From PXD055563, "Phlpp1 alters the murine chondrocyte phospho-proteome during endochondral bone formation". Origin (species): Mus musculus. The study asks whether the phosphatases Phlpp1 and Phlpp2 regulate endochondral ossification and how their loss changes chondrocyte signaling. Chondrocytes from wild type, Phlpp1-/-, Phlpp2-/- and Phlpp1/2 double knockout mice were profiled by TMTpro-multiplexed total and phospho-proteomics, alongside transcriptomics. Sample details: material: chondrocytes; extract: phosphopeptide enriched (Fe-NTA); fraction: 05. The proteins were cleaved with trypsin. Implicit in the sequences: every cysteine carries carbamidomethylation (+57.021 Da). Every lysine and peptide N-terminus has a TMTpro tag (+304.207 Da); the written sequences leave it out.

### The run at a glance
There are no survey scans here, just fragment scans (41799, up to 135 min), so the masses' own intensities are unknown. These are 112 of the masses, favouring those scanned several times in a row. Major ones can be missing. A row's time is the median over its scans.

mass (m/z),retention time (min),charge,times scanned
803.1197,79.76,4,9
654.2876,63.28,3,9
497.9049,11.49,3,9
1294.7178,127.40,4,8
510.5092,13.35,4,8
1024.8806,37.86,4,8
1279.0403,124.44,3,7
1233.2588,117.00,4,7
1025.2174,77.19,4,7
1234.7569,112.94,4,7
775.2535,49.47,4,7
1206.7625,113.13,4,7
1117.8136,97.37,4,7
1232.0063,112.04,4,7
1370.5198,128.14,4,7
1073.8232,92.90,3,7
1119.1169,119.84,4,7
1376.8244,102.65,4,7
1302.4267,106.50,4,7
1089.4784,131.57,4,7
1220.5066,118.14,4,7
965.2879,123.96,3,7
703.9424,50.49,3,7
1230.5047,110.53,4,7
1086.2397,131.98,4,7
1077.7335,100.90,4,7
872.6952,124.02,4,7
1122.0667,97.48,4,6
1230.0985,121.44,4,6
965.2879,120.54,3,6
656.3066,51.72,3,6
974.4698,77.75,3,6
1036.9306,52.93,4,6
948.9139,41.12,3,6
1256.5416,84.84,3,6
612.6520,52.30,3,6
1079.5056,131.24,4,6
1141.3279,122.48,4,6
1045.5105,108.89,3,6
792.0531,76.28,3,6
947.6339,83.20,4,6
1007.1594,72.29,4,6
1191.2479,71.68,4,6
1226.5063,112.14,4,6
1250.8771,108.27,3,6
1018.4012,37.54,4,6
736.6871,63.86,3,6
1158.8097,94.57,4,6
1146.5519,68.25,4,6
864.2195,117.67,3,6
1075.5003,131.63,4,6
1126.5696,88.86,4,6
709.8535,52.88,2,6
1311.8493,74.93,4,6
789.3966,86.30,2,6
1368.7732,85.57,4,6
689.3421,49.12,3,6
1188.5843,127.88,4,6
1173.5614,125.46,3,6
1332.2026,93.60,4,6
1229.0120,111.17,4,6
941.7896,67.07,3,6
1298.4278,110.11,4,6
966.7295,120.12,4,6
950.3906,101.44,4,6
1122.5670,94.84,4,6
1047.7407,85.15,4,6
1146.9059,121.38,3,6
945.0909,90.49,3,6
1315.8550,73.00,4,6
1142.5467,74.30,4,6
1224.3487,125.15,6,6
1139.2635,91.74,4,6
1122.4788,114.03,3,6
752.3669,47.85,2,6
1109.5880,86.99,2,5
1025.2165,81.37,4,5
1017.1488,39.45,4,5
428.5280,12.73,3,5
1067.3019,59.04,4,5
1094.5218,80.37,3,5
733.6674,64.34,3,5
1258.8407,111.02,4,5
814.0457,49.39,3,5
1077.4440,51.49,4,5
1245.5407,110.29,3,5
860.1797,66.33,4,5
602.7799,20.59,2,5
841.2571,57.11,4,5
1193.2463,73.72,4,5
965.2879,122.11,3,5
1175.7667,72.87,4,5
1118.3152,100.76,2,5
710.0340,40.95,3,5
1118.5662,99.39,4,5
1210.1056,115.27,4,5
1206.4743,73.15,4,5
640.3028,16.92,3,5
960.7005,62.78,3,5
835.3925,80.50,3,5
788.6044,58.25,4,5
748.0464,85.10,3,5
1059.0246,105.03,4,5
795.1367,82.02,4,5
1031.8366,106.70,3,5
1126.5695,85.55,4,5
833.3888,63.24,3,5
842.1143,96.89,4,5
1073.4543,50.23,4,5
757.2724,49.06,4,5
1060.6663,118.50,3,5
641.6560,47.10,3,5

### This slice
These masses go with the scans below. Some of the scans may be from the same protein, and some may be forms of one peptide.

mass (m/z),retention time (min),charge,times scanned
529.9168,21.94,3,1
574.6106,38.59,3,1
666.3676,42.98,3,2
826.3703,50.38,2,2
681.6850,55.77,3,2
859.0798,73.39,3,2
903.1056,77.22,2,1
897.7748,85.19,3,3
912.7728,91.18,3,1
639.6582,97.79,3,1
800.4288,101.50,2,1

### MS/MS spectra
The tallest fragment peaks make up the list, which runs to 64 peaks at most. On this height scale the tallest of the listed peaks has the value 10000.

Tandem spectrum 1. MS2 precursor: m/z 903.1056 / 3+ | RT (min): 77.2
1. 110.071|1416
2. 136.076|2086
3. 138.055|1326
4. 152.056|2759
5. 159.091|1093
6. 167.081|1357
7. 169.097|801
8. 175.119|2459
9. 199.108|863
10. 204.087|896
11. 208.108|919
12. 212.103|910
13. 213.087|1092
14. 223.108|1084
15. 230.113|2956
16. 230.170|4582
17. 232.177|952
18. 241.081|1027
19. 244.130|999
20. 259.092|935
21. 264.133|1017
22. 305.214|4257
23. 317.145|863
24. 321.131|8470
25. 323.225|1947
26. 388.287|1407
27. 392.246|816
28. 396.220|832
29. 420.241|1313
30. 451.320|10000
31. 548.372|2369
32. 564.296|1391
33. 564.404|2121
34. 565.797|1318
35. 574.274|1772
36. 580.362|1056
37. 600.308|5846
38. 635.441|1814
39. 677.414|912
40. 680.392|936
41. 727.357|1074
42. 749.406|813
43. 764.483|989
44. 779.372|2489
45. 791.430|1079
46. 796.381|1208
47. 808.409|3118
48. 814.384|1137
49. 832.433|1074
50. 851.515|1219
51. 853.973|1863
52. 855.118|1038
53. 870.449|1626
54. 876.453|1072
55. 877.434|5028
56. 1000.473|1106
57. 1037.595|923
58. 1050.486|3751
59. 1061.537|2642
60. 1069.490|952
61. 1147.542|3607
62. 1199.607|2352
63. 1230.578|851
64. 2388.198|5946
Best match: DNTRPGANS[Phospho]PEM[Oxidation]WSEAIK
Assignment confidence: 99%
Protein: ATP-dependent RNA helicase DDX1 (Ddx1, Q91VR5)
Ion assignments: 451.32 [y1] | 564.40 [y2] | 635.44 [y3] | 764.48 [y4] | 851.52 [y5] | 1037.60 [y6] | 420.24 [b1] | 791.43 [b4] | 396.22 [b4²⁺] | 565.80 [b8²⁺] | 1199.61 [b9-H3PO4] | 600.31 [b9-H3PO4²⁺] | 392.25 [a1] | 870.45 [parent-H3PO4³⁺] | 159.09 [W immonium] | 305.21 [whole tag]

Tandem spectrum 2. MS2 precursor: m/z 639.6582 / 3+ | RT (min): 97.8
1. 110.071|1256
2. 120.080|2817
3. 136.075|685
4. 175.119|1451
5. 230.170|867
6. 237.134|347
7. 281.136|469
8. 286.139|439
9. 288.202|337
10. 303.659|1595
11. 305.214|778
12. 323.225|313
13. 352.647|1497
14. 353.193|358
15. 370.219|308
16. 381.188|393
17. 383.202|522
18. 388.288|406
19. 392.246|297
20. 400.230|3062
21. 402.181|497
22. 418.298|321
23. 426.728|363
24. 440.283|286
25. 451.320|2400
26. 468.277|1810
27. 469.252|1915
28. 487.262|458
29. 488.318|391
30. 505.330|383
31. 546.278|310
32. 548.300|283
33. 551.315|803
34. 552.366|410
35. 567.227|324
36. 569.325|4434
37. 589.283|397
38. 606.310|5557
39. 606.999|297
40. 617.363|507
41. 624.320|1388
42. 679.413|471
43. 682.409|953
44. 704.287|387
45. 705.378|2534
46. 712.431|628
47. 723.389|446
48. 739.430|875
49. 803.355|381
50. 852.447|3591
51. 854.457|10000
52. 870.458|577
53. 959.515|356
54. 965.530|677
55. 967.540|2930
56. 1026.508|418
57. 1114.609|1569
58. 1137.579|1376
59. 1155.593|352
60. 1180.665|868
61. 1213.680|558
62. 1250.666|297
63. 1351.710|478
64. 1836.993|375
Best match: YTIGDIFVHS[Phospho]PQR
Assignment confidence: 99%
Protein: Signal-induced proliferation-associated 1-like protein 2 (Sipa1l2, Q80TE4)
Ion assignments: 175.12 [y1] | 400.23 [y3] | 567.23 [y4] | 704.29 [y5] | 352.65 [y5²⁺] | 803.36 [y6] | 402.18 [y6²⁺] | 468.28 [b1] | 569.33 [b2] | 682.41 [b3] | 739.43 [b4] | 854.46 [b5] | 967.54 [b6] | 1114.61 [b7] | 1213.68 [b8] | 383.20 [y3-NH3] | 469.25 [y4-H3PO4] | 606.31 [y5-H3PO4] | 303.66 [y5-H3PO4²⁺] | 705.38 [y6-H3PO4] | 353.19 [y6-H3PO4²⁺] | 852.45 [y7-H3PO4] | 426.73 [y7-H3PO4²⁺] | 965.53 [y8-H3PO4] | 1137.58 [y10-H3PO4] | 1250.67 [y11-H3PO4] | 1351.71 [y12-H3PO4] | 551.32 [b2-H2O] | 440.28 [a1] | 607.00 [parent-H3PO4³⁺] | 237.13 [internal VH] | 286.14 [internal IGD] | 110.07 [H immonium] | 120.08 [F immonium] | 136.08 [Y immonium] | 305.21 [whole tag]

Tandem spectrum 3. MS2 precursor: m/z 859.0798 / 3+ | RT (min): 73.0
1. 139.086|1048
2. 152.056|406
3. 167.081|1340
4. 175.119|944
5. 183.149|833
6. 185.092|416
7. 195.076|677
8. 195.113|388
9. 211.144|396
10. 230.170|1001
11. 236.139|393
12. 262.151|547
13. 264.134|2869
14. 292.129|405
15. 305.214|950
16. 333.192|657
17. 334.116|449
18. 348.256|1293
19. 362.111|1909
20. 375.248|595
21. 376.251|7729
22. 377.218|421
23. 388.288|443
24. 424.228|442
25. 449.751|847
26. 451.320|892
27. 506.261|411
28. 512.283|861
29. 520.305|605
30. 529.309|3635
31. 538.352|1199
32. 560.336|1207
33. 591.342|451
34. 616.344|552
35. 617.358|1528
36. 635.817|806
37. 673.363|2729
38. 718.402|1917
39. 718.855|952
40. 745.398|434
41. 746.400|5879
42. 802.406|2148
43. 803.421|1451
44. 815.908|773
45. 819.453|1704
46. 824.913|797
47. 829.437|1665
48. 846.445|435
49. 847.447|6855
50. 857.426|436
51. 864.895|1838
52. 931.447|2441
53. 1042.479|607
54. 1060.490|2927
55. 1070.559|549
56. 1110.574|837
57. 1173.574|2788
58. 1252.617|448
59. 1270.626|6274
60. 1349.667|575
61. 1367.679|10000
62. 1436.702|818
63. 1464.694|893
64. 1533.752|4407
Best match: APSGETPPS[Phospho]PPLEEEGSPGLSR
Assignment confidence: 99%
Protein: Zinc finger protein 219 (Znf219, Q6IQX8)
Ion assignments: 175.12 [y1] | 262.15 [y2] | 529.31 [y5] | 616.34 [y6] | 673.36 [y7] | 802.41 [y8] | 931.45 [y9] | 1060.49 [y10] | 1173.57 [y11] | 1270.63 [y12] | 635.82 [y12²⁺] | 1367.68 [y13] | 864.90 [y16²⁺] | 376.25 [b1] | 560.34 [b3] | 617.36 [b4] | 746.40 [b5] | 847.45 [b6] | 512.28 [y5-NH3] | 1042.48 [y10-H2O] | 1252.62 [y12-H2O] | 1349.67 [y13-H2O] | 1436.70 [y14-H3PO4] | 718.86 [y14-H3PO4²⁺] | 1533.75 [y15-H3PO4] | 815.91 [y16-H3PO4²⁺] | 829.44 [b6-H2O] | 1110.57 [b9-H3PO4] | 348.26 [a1] | 718.40 [a5] | 819.45 [a6] | 167.08 [internal PS-H2O] | 183.15 [internal PL-CO] | 185.09 [internal PS] | 195.11 [internal PP] | 211.14 [internal PL] | 362.11 [internal PPS[Phospho]] | 305.21 [whole tag]

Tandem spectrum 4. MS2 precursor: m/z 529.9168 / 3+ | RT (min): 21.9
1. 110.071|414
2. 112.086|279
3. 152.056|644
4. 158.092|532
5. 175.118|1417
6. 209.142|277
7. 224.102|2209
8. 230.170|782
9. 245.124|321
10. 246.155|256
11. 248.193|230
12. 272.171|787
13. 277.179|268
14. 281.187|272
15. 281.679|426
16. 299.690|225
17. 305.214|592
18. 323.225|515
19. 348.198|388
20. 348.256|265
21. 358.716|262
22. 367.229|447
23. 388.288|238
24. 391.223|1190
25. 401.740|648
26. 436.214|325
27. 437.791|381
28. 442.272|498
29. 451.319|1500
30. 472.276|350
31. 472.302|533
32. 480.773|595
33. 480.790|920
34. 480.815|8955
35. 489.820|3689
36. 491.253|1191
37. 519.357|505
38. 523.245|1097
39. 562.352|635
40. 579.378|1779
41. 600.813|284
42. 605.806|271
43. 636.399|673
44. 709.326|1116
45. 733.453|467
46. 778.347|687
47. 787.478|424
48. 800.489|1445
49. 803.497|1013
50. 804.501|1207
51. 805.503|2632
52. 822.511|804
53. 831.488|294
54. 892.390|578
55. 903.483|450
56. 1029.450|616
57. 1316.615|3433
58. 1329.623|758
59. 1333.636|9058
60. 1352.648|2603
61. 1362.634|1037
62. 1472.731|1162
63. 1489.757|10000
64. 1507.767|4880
Best match: RHNS[Phospho]WSSSSR
Assignment confidence: 90%
Protein: Enhancer of mRNA-decapping protein 3 (Edc3, Q8K2D3)
Ion assignments: 175.12 [y1] | 436.21 [y4] | 523.25 [y5] | 709.33 [y6] | 299.69 [b2²⁺] | 158.09 [y1-NH3] | 245.12 [y2-NH3] | 778.35 [y7-H3PO4] | 892.39 [y8-H3PO4] | 1029.45 [y9-H3PO4] | 348.20 [b3-NH3²⁺] | 391.22 [b4-H3PO4²⁺] | 110.07 [H immonium] | 112.09 [R-NH3 immonium] | 305.21 [whole tag]

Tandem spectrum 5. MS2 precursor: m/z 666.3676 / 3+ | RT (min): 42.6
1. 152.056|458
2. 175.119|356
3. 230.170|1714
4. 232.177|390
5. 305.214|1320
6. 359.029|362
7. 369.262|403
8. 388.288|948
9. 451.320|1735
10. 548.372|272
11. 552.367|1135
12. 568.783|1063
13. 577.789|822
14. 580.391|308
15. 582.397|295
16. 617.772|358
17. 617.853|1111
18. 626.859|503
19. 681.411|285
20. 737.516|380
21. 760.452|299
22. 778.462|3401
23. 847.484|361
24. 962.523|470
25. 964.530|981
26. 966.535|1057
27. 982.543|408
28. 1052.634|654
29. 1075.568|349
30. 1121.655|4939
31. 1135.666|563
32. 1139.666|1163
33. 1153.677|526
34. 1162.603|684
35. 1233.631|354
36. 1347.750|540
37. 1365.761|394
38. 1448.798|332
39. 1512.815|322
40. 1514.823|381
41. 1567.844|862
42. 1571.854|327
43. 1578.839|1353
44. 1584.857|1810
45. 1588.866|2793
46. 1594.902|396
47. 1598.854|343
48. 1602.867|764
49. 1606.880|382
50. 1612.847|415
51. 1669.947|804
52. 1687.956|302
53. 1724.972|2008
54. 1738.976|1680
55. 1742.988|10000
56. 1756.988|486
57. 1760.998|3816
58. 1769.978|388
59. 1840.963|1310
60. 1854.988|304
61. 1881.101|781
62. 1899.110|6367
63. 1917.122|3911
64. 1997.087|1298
Best match: KSGGGGS[Phospho]PETK
Assignment confidence: 99%
Protein: Xylosyltransferase 1 (Xylt1, Q811B1)
Ion assignments: 451.32 [y1] | 552.37 [y2] | 681.41 [y3] | 778.46 [y4] | 737.52 [b1] | 369.26 [b1²⁺] | 1052.63 [b6] | 760.45 [y4-H2O] | 847.48 [y5-H3PO4] | 1075.57 [y9-H3PO4] | 1162.60 [y10-H3PO4] | 1121.66 [b7-H3PO4] | 1347.75 [b9-H3PO4] | 1448.80 [b10-H3PO4] | 1997.09 [parent] | 305.21 [whole tag]

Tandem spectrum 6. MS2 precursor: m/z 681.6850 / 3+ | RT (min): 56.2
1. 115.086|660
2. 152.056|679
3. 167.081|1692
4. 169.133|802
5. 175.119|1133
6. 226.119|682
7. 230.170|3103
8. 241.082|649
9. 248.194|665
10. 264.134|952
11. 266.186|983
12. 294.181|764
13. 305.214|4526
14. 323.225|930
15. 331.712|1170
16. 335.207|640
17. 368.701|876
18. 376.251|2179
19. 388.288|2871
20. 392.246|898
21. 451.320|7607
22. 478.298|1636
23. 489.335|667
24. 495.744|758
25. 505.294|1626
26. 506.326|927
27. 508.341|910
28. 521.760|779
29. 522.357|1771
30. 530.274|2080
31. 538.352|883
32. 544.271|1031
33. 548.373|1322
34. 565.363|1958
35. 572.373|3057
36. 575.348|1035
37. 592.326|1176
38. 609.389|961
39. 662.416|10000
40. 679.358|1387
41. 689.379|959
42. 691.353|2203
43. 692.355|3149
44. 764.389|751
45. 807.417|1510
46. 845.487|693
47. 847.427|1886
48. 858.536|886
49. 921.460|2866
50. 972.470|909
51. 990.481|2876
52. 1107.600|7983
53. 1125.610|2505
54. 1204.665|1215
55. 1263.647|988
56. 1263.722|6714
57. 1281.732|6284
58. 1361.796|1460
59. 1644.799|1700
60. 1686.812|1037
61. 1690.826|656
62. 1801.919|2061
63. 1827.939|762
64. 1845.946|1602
Best match: AESSQNS[Phospho]PPVPNK
Assignment confidence: 99%
Protein: Transcription factor E2F8 (E2f8, Q58FA4)
Ion assignments: 451.32 [y1] | 565.36 [y2] | 662.42 [y3] | 331.71 [y3²⁺] | 858.54 [y5] | 478.30 [y6²⁺] | 376.25 [b1] | 505.29 [b2] | 592.33 [b3] | 679.36 [b4] | 807.42 [b5] | 921.46 [b6] | 990.48 [b7-H3PO4] | 294.18 [internal PPV] | 305.21 [whole tag]

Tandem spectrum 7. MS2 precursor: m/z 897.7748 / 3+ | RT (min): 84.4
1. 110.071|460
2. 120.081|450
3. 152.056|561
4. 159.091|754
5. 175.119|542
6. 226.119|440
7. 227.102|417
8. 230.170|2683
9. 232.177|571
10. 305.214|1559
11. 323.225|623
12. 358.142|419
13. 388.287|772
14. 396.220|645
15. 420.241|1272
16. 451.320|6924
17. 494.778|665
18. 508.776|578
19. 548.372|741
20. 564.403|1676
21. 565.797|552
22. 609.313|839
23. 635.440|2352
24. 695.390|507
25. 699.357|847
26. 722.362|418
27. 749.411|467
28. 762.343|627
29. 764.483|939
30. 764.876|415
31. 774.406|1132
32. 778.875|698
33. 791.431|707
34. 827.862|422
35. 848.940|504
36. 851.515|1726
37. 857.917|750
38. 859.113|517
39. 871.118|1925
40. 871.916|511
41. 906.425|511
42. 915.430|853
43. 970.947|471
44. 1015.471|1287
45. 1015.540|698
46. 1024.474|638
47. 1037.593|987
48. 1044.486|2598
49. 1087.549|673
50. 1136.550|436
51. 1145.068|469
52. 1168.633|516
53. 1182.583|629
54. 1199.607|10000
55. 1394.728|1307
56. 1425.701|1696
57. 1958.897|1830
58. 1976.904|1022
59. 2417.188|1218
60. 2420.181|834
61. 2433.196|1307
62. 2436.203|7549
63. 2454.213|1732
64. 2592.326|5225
Relative to scan 1, this peptide measures about 15.99 Da lighter. Recurring here: that scan's b4²⁺, b8²⁺, y1, y2, y3, y4, y5 and y6.
Best match: DNTRPGANS[Phospho]PEMWSEAIK
Assignment confidence: 99%
Protein: ATP-dependent RNA helicase DDX1 (Ddx1, Q91VR5)
Ion assignments: 451.32 [y1] | 564.40 [y2] | 635.44 [y3] | 764.48 [y4] | 851.52 [y5] | 1037.59 [y6] | 1168.63 [y7] | 1394.73 [y9] | 1136.55 [y17²⁺] | 420.24 [b1] | 791.43 [b4] | 396.22 [b4²⁺] | 508.78 [b7²⁺] | 565.80 [b8²⁺] | 762.34 [b11²⁺] | 827.86 [b12²⁺] | 1087.55 [y17-H3PO4²⁺] | 774.41 [b4-NH3] | 1199.61 [b9-H3PO4] | 1425.70 [b11-H3PO4] | 778.88 [b12-H3PO4²⁺] | 871.92 [b13-H3PO4²⁺] | 915.43 [b14-H3PO4²⁺] | 1958.90 [b15-H3PO4] | 1015.47 [b16-H3PO4²⁺] | 226.12 [internal PGA] | 227.10 [internal PE] | 358.14 [internal PEM] | 159.09 [W immonium] | 305.21 [whole tag]

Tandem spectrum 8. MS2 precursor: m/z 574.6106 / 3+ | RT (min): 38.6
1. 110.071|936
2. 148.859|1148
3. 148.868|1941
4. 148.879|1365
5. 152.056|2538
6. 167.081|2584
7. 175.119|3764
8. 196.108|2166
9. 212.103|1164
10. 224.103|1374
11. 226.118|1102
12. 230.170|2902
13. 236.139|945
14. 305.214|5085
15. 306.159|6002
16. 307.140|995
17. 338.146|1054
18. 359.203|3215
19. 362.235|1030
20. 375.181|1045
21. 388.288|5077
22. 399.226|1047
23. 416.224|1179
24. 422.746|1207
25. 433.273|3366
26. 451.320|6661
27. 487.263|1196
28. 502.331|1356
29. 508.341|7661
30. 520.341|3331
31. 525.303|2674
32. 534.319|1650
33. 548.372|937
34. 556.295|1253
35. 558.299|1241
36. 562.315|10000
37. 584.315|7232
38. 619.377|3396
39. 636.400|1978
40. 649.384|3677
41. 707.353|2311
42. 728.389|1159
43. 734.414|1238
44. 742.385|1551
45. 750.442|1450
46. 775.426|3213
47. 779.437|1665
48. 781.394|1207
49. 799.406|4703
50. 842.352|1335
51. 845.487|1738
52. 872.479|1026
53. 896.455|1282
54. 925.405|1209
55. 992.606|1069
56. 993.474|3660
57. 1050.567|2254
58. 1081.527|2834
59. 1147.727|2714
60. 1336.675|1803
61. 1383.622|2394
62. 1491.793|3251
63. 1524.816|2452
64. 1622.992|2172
Best match: GAEPS[Phospho]PGGTPQPSR
Assignment confidence: 99%
Protein: B-cell CLL/lymphoma 7 protein family member C (Bcl7c, O08664)
Ion assignments: 175.12 [y1] | 359.20 [y3] | 487.26 [y4] | 584.32 [y5] | 742.39 [y7] | 799.41 [y8] | 896.46 [y9] | 362.24 [b1] | 433.27 [b2] | 562.32 [b3] | 781.39 [y8-H2O] | 728.39 [b5-H3PO4] | 534.32 [a3] | 212.10 [internal PGG] | 305.21 [whole tag]

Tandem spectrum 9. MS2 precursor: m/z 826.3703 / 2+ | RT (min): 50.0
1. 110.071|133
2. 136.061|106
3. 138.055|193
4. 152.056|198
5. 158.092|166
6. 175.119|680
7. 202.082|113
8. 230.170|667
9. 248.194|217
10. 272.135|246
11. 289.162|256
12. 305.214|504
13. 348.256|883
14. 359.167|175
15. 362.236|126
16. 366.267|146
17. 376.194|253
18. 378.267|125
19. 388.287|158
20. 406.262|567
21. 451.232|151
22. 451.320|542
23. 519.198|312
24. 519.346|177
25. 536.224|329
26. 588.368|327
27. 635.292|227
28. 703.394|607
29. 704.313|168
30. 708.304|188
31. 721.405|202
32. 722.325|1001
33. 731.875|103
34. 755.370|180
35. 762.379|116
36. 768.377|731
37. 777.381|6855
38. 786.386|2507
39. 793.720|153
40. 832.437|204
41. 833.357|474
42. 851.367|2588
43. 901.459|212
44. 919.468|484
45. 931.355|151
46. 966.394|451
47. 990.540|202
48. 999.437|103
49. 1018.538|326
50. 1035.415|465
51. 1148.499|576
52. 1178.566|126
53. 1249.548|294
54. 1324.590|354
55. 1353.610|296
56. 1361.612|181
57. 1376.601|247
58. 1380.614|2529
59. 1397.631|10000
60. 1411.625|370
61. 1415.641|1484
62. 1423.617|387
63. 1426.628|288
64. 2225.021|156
Best match: TLS[Phospho]DESVCSNR
Assignment confidence: 99%
Protein: Signal-induced proliferation-associated 1-like protein 2 (Sipa1l2, Q80TE4)
Ion assignments: 175.12 [y1] | 289.16 [y2] | 376.19 [y3] | 536.22 [y4] | 635.29 [y5] | 722.33 [y6] | 851.37 [y7] | 966.39 [y8] | 406.26 [b1] | 519.35 [b2] | 158.09 [y1-NH3] | 272.14 [y2-NH3] | 359.17 [y3-NH3] | 519.20 [y4-NH3] | 704.31 [y6-H2O] | 833.36 [y7-H2O] | 1035.42 [y9-H3PO4] | 1148.50 [y10-H3PO4] | 588.37 [b3-H3PO4] | 703.39 [b4-H3PO4] | 832.44 [b5-H3PO4] | 919.47 [b6-H3PO4] | 999.44 [b6-H2O] | 1018.54 [b7-H3PO4] | 1178.57 [b8-H3PO4] | 378.27 [a1] | 777.38 [parent-H3PO4²⁺] | 202.08 [internal SN] | 305.21 [whole tag]

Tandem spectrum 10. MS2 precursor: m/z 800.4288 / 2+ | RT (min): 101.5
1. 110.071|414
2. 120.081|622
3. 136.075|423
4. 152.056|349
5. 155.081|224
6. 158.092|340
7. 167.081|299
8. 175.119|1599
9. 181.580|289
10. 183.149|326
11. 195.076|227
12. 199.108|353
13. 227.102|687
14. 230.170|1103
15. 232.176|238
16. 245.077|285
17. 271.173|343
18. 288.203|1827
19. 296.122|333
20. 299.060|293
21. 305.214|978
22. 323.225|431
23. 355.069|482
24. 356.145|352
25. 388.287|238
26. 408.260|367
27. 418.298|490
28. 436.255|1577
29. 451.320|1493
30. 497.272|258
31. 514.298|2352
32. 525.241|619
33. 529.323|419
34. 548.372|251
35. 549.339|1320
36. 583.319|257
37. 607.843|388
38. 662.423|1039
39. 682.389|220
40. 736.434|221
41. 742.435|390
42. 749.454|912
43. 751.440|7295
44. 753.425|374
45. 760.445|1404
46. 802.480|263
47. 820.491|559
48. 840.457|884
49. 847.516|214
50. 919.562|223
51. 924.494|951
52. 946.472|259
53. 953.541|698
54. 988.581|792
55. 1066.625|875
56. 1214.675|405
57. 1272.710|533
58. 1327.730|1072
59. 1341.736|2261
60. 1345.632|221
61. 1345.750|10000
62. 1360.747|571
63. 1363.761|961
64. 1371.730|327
Best match: MLISAVS[Phospho]PEIR
Assignment confidence: 99%
Protein: Transcription factor E2F8 (E2f8, Q58FA4)
Ion assignments: 175.12 [y1] | 288.20 [y2] | 514.30 [y4] | 436.26 [b1] | 549.34 [b2] | 662.42 [b3] | 749.45 [b4] | 820.49 [b5] | 919.56 [b6] | 158.09 [y1-NH3] | 271.17 [y2-NH3] | 497.27 [y4-NH3] | 583.32 [y5-H3PO4] | 682.39 [y6-H3PO4] | 753.43 [y7-H3PO4] | 840.46 [y8-H3PO4] | 953.54 [y9-H3PO4] | 1066.63 [y10-H3PO4] | 802.48 [b5-H2O] | 988.58 [b7-H3PO4] | 1214.68 [b9-H3PO4] | 408.26 [a1] | 751.44 [parent-H3PO4²⁺] | 199.11 [internal PE-CO] | 227.10 [internal PE] | 305.21 [whole tag]

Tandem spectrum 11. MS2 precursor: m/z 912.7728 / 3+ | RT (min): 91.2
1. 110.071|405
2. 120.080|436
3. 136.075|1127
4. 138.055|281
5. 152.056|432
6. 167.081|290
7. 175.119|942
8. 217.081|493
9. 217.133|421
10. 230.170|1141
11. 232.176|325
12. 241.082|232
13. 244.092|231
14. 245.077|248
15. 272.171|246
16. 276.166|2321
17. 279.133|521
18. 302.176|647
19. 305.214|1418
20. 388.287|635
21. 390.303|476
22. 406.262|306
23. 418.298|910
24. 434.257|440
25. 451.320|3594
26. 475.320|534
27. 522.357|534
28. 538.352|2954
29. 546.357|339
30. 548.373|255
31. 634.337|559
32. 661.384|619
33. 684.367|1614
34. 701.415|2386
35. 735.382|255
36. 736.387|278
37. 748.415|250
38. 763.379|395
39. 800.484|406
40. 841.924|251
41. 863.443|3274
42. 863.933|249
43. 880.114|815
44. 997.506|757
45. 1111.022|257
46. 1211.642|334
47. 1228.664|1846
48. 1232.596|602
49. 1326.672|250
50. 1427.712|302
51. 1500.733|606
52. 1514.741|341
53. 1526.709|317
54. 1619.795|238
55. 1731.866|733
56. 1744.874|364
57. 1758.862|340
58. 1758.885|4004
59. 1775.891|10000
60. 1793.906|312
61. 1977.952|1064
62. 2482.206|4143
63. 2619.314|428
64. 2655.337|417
Best match: LGADSDPFSTDTLSSRPLS[Phospho]ETR
Assignment confidence: 80%
Protein: Ankyrin repeat and IBR domain-containing protein 1 (Ankib1, Q6ZPS6), if the peptide is right
Ion assignments: 175.12 [y1] | 276.17 [y2] | 418.30 [b1] | 475.32 [b2] | 546.36 [b3] | 661.38 [b4] | 748.42 [b5] | 863.44 [b6] | 684.37 [y6-H3PO4] | 1228.66 [y11-H3PO4] | 1775.89 [y16-H3PO4] | 1977.95 [y18-H3PO4] | 1111.02 [y21-H3PO4²⁺] | 390.30 [a1] | 880.11 [parent-H3PO4³⁺] | 217.08 [internal TD] | 244.09 [internal GAD] | 120.08 [F immonium] | 305.21 [whole tag]

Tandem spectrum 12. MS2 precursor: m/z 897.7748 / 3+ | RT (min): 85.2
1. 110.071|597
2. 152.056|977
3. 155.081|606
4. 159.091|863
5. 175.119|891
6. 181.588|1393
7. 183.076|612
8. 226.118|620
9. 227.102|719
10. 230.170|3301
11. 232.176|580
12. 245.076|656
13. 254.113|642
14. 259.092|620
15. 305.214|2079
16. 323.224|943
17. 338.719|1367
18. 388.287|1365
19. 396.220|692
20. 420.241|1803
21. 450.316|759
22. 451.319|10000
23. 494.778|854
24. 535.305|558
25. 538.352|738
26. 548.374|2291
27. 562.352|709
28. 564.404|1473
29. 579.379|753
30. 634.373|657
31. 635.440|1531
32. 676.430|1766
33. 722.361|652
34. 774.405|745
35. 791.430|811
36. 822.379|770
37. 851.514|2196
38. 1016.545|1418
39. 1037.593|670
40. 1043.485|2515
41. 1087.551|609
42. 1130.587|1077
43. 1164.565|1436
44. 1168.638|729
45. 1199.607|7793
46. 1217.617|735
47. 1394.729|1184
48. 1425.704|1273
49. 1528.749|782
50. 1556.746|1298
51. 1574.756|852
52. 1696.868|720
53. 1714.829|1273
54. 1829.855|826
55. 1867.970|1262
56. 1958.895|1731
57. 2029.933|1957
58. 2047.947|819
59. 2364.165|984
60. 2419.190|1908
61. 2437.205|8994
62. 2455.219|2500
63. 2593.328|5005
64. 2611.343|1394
The same precursor as scan 7. The peaks in common include scan 7's b4²⁺, y1, y2, y3, y5, y6, y7 and y9.
Best match: DNTRPGANS[Phospho]PEMWSEAIK
Assignment confidence: 99%
Protein: ATP-dependent RNA helicase DDX1 (Ddx1, Q91VR5)
Ion assignments: 451.32 [y1] | 564.40 [y2] | 635.44 [y3] | 851.51 [y5] | 1037.59 [y6] | 1168.64 [y7] | 1394.73 [y9] | 420.24 [b1] | 791.43 [b4] | 396.22 [b4²⁺] | 1016.55 [b7] | 1130.59 [b8] | 1087.55 [y17-H3PO4²⁺] | 774.41 [b4-NH3] | 1199.61 [b9-H3PO4] | 1425.70 [b11-H3PO4] | 1556.75 [b12-H3PO4] | 1829.86 [b14-H3PO4] | 1958.90 [b15-H3PO4] | 2029.93 [b16-H3PO4] | 155.08 [internal PG] | 226.12 [internal PGA] | 227.10 [internal PE] | 159.09 [W immonium] | 305.21 [whole tag]

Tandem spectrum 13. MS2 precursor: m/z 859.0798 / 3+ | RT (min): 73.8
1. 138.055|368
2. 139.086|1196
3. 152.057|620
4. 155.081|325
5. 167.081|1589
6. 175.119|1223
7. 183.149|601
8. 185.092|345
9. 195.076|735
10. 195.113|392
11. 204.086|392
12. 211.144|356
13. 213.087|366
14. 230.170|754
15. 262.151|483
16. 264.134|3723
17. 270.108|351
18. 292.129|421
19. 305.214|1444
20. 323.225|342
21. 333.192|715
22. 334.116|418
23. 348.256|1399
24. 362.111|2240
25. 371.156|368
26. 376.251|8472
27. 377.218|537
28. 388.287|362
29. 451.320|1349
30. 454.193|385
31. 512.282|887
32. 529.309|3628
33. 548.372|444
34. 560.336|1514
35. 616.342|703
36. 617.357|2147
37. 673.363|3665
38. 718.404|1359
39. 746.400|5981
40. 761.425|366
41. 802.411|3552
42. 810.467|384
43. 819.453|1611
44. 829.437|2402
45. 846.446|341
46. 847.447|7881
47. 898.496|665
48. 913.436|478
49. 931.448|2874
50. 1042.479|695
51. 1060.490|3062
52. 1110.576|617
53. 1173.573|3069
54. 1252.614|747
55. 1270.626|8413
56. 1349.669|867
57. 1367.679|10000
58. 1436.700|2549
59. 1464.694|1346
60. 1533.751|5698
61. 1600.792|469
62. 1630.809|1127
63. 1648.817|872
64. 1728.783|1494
The same precursor as scan 3. Recurring here: that scan's y6, y7, y8, y9, y10, y11, y12 and y13.
Best match: APSGETPPS[Phospho]PPLEEEGSPGLSR
Assignment confidence: 99%
Protein: Zinc finger protein 219 (Znf219, Q6IQX8)
Ion assignments: 175.12 [y1] | 262.15 [y2] | 529.31 [y5] | 616.34 [y6] | 673.36 [y7] | 802.41 [y8] | 931.45 [y9] | 1060.49 [y10] | 1173.57 [y11] | 1270.63 [y12] | 1367.68 [y13] | 1728.78 [y16] | 376.25 [b1] | 560.34 [b3] | 617.36 [b4] | 746.40 [b5] | 847.45 [b6] | 512.28 [y5-NH3] | 913.44 [y9-H2O] | 1042.48 [y10-H2O] | 1252.61 [y12-H2O] | 1349.67 [y13-H2O] | 1436.70 [y14-H3PO4] | 1533.75 [y15-H3PO4] | 1630.81 [y16-H3PO4] | 829.44 [b6-H2O] | 1110.58 [b9-H3PO4] | 348.26 [a1] | 718.40 [a5] | 819.45 [a6] | 155.08 [internal PG] | 167.08 [internal PS-H2O] | 183.15 [internal PL-CO] | 185.09 [internal PS] | 195.11 [internal PP] | 211.14 [internal PL] | 362.11 [internal PPS[Phospho]] | 371.16 [internal PSGE] | 305.21 [whole tag]

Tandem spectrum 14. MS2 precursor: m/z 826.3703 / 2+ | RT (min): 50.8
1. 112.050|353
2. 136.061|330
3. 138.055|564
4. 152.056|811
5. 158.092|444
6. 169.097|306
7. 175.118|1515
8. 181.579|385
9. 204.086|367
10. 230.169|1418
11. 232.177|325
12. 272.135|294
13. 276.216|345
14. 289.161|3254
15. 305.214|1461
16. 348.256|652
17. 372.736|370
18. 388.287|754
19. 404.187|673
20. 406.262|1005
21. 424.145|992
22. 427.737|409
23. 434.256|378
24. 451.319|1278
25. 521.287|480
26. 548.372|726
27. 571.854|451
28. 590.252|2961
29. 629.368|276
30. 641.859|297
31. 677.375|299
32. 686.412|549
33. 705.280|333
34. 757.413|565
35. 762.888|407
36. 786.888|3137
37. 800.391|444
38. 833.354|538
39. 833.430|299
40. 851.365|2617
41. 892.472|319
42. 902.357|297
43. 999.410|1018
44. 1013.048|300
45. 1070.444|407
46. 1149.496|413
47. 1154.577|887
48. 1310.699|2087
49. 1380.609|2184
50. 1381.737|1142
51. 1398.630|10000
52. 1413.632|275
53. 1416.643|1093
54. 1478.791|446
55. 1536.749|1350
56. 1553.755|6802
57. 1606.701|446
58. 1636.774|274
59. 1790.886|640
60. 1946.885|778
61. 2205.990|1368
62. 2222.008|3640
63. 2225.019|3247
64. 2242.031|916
Same precursor as scan 9. The peaks in common include that scan's b1, y1, y2 and y7.
Best match: TLS[Phospho]DESVCSNR
Assignment confidence: 85%
Protein: Signal-induced proliferation-associated 1-like protein 2 (Sipa1l2, Q80TE4)
Ion assignments: 175.12 [y1] | 289.16 [y2] | 851.37 [y7] | 406.26 [b1] | 158.09 [y1-NH3] | 272.14 [y2-NH3] | 833.35 [y7-H2O] | 305.21 [whole tag]

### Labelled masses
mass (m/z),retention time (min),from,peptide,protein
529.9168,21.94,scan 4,RHNS[Phospho]WSSSSR,Edc3
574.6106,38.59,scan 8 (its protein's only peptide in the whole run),GAEPS[Phospho]PGGTPQPSR,Bcl7c (rests on one peptide)
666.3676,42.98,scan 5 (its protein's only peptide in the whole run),KSGGGGS[Phospho]PETK,Xylt1 (rests on one peptide)
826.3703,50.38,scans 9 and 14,TLS[Phospho]DESVCSNR,Sipa1l2
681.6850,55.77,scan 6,AESSQNS[Phospho]PPVPNK,E2f8
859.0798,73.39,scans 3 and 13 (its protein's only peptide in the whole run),APSGETPPS[Phospho]PPLEEEGSPGLSR,Znf219 (rests on one peptide)
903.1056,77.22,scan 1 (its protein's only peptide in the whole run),DNTRPGANS[Phospho]PEM[Oxidation]WSEAIK,Ddx1 (rests on one peptide)
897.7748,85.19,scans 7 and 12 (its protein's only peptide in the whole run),DNTRPGANS[Phospho]PEMWSEAIK,Ddx1 (rests on one peptide)
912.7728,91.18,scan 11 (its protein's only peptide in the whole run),LGADSDPFSTDTLSSRPLS[Phospho]ETR (uncertain),"Ankib1, if the peptide is right (rests on one peptide)"
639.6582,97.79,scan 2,YTIGDIFVHS[Phospho]PQR,Sipa1l2
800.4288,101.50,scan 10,MLISAVS[Phospho]PEIR,E2f8

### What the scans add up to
- Scans 2, 9 and 14: 2 peptides of Signal-induced proliferation-associated 1-like protein 2 (Sipa1l2, Q80TE4). These scans cover residues 140-152 and 1486-1496 of its 1722 residues.
- Scans 6 and 10: 2 peptides of Transcription factor E2F8 (E2f8, Q58FA4). These scans cover residues 65-75 and 423-435 of its 860 residues.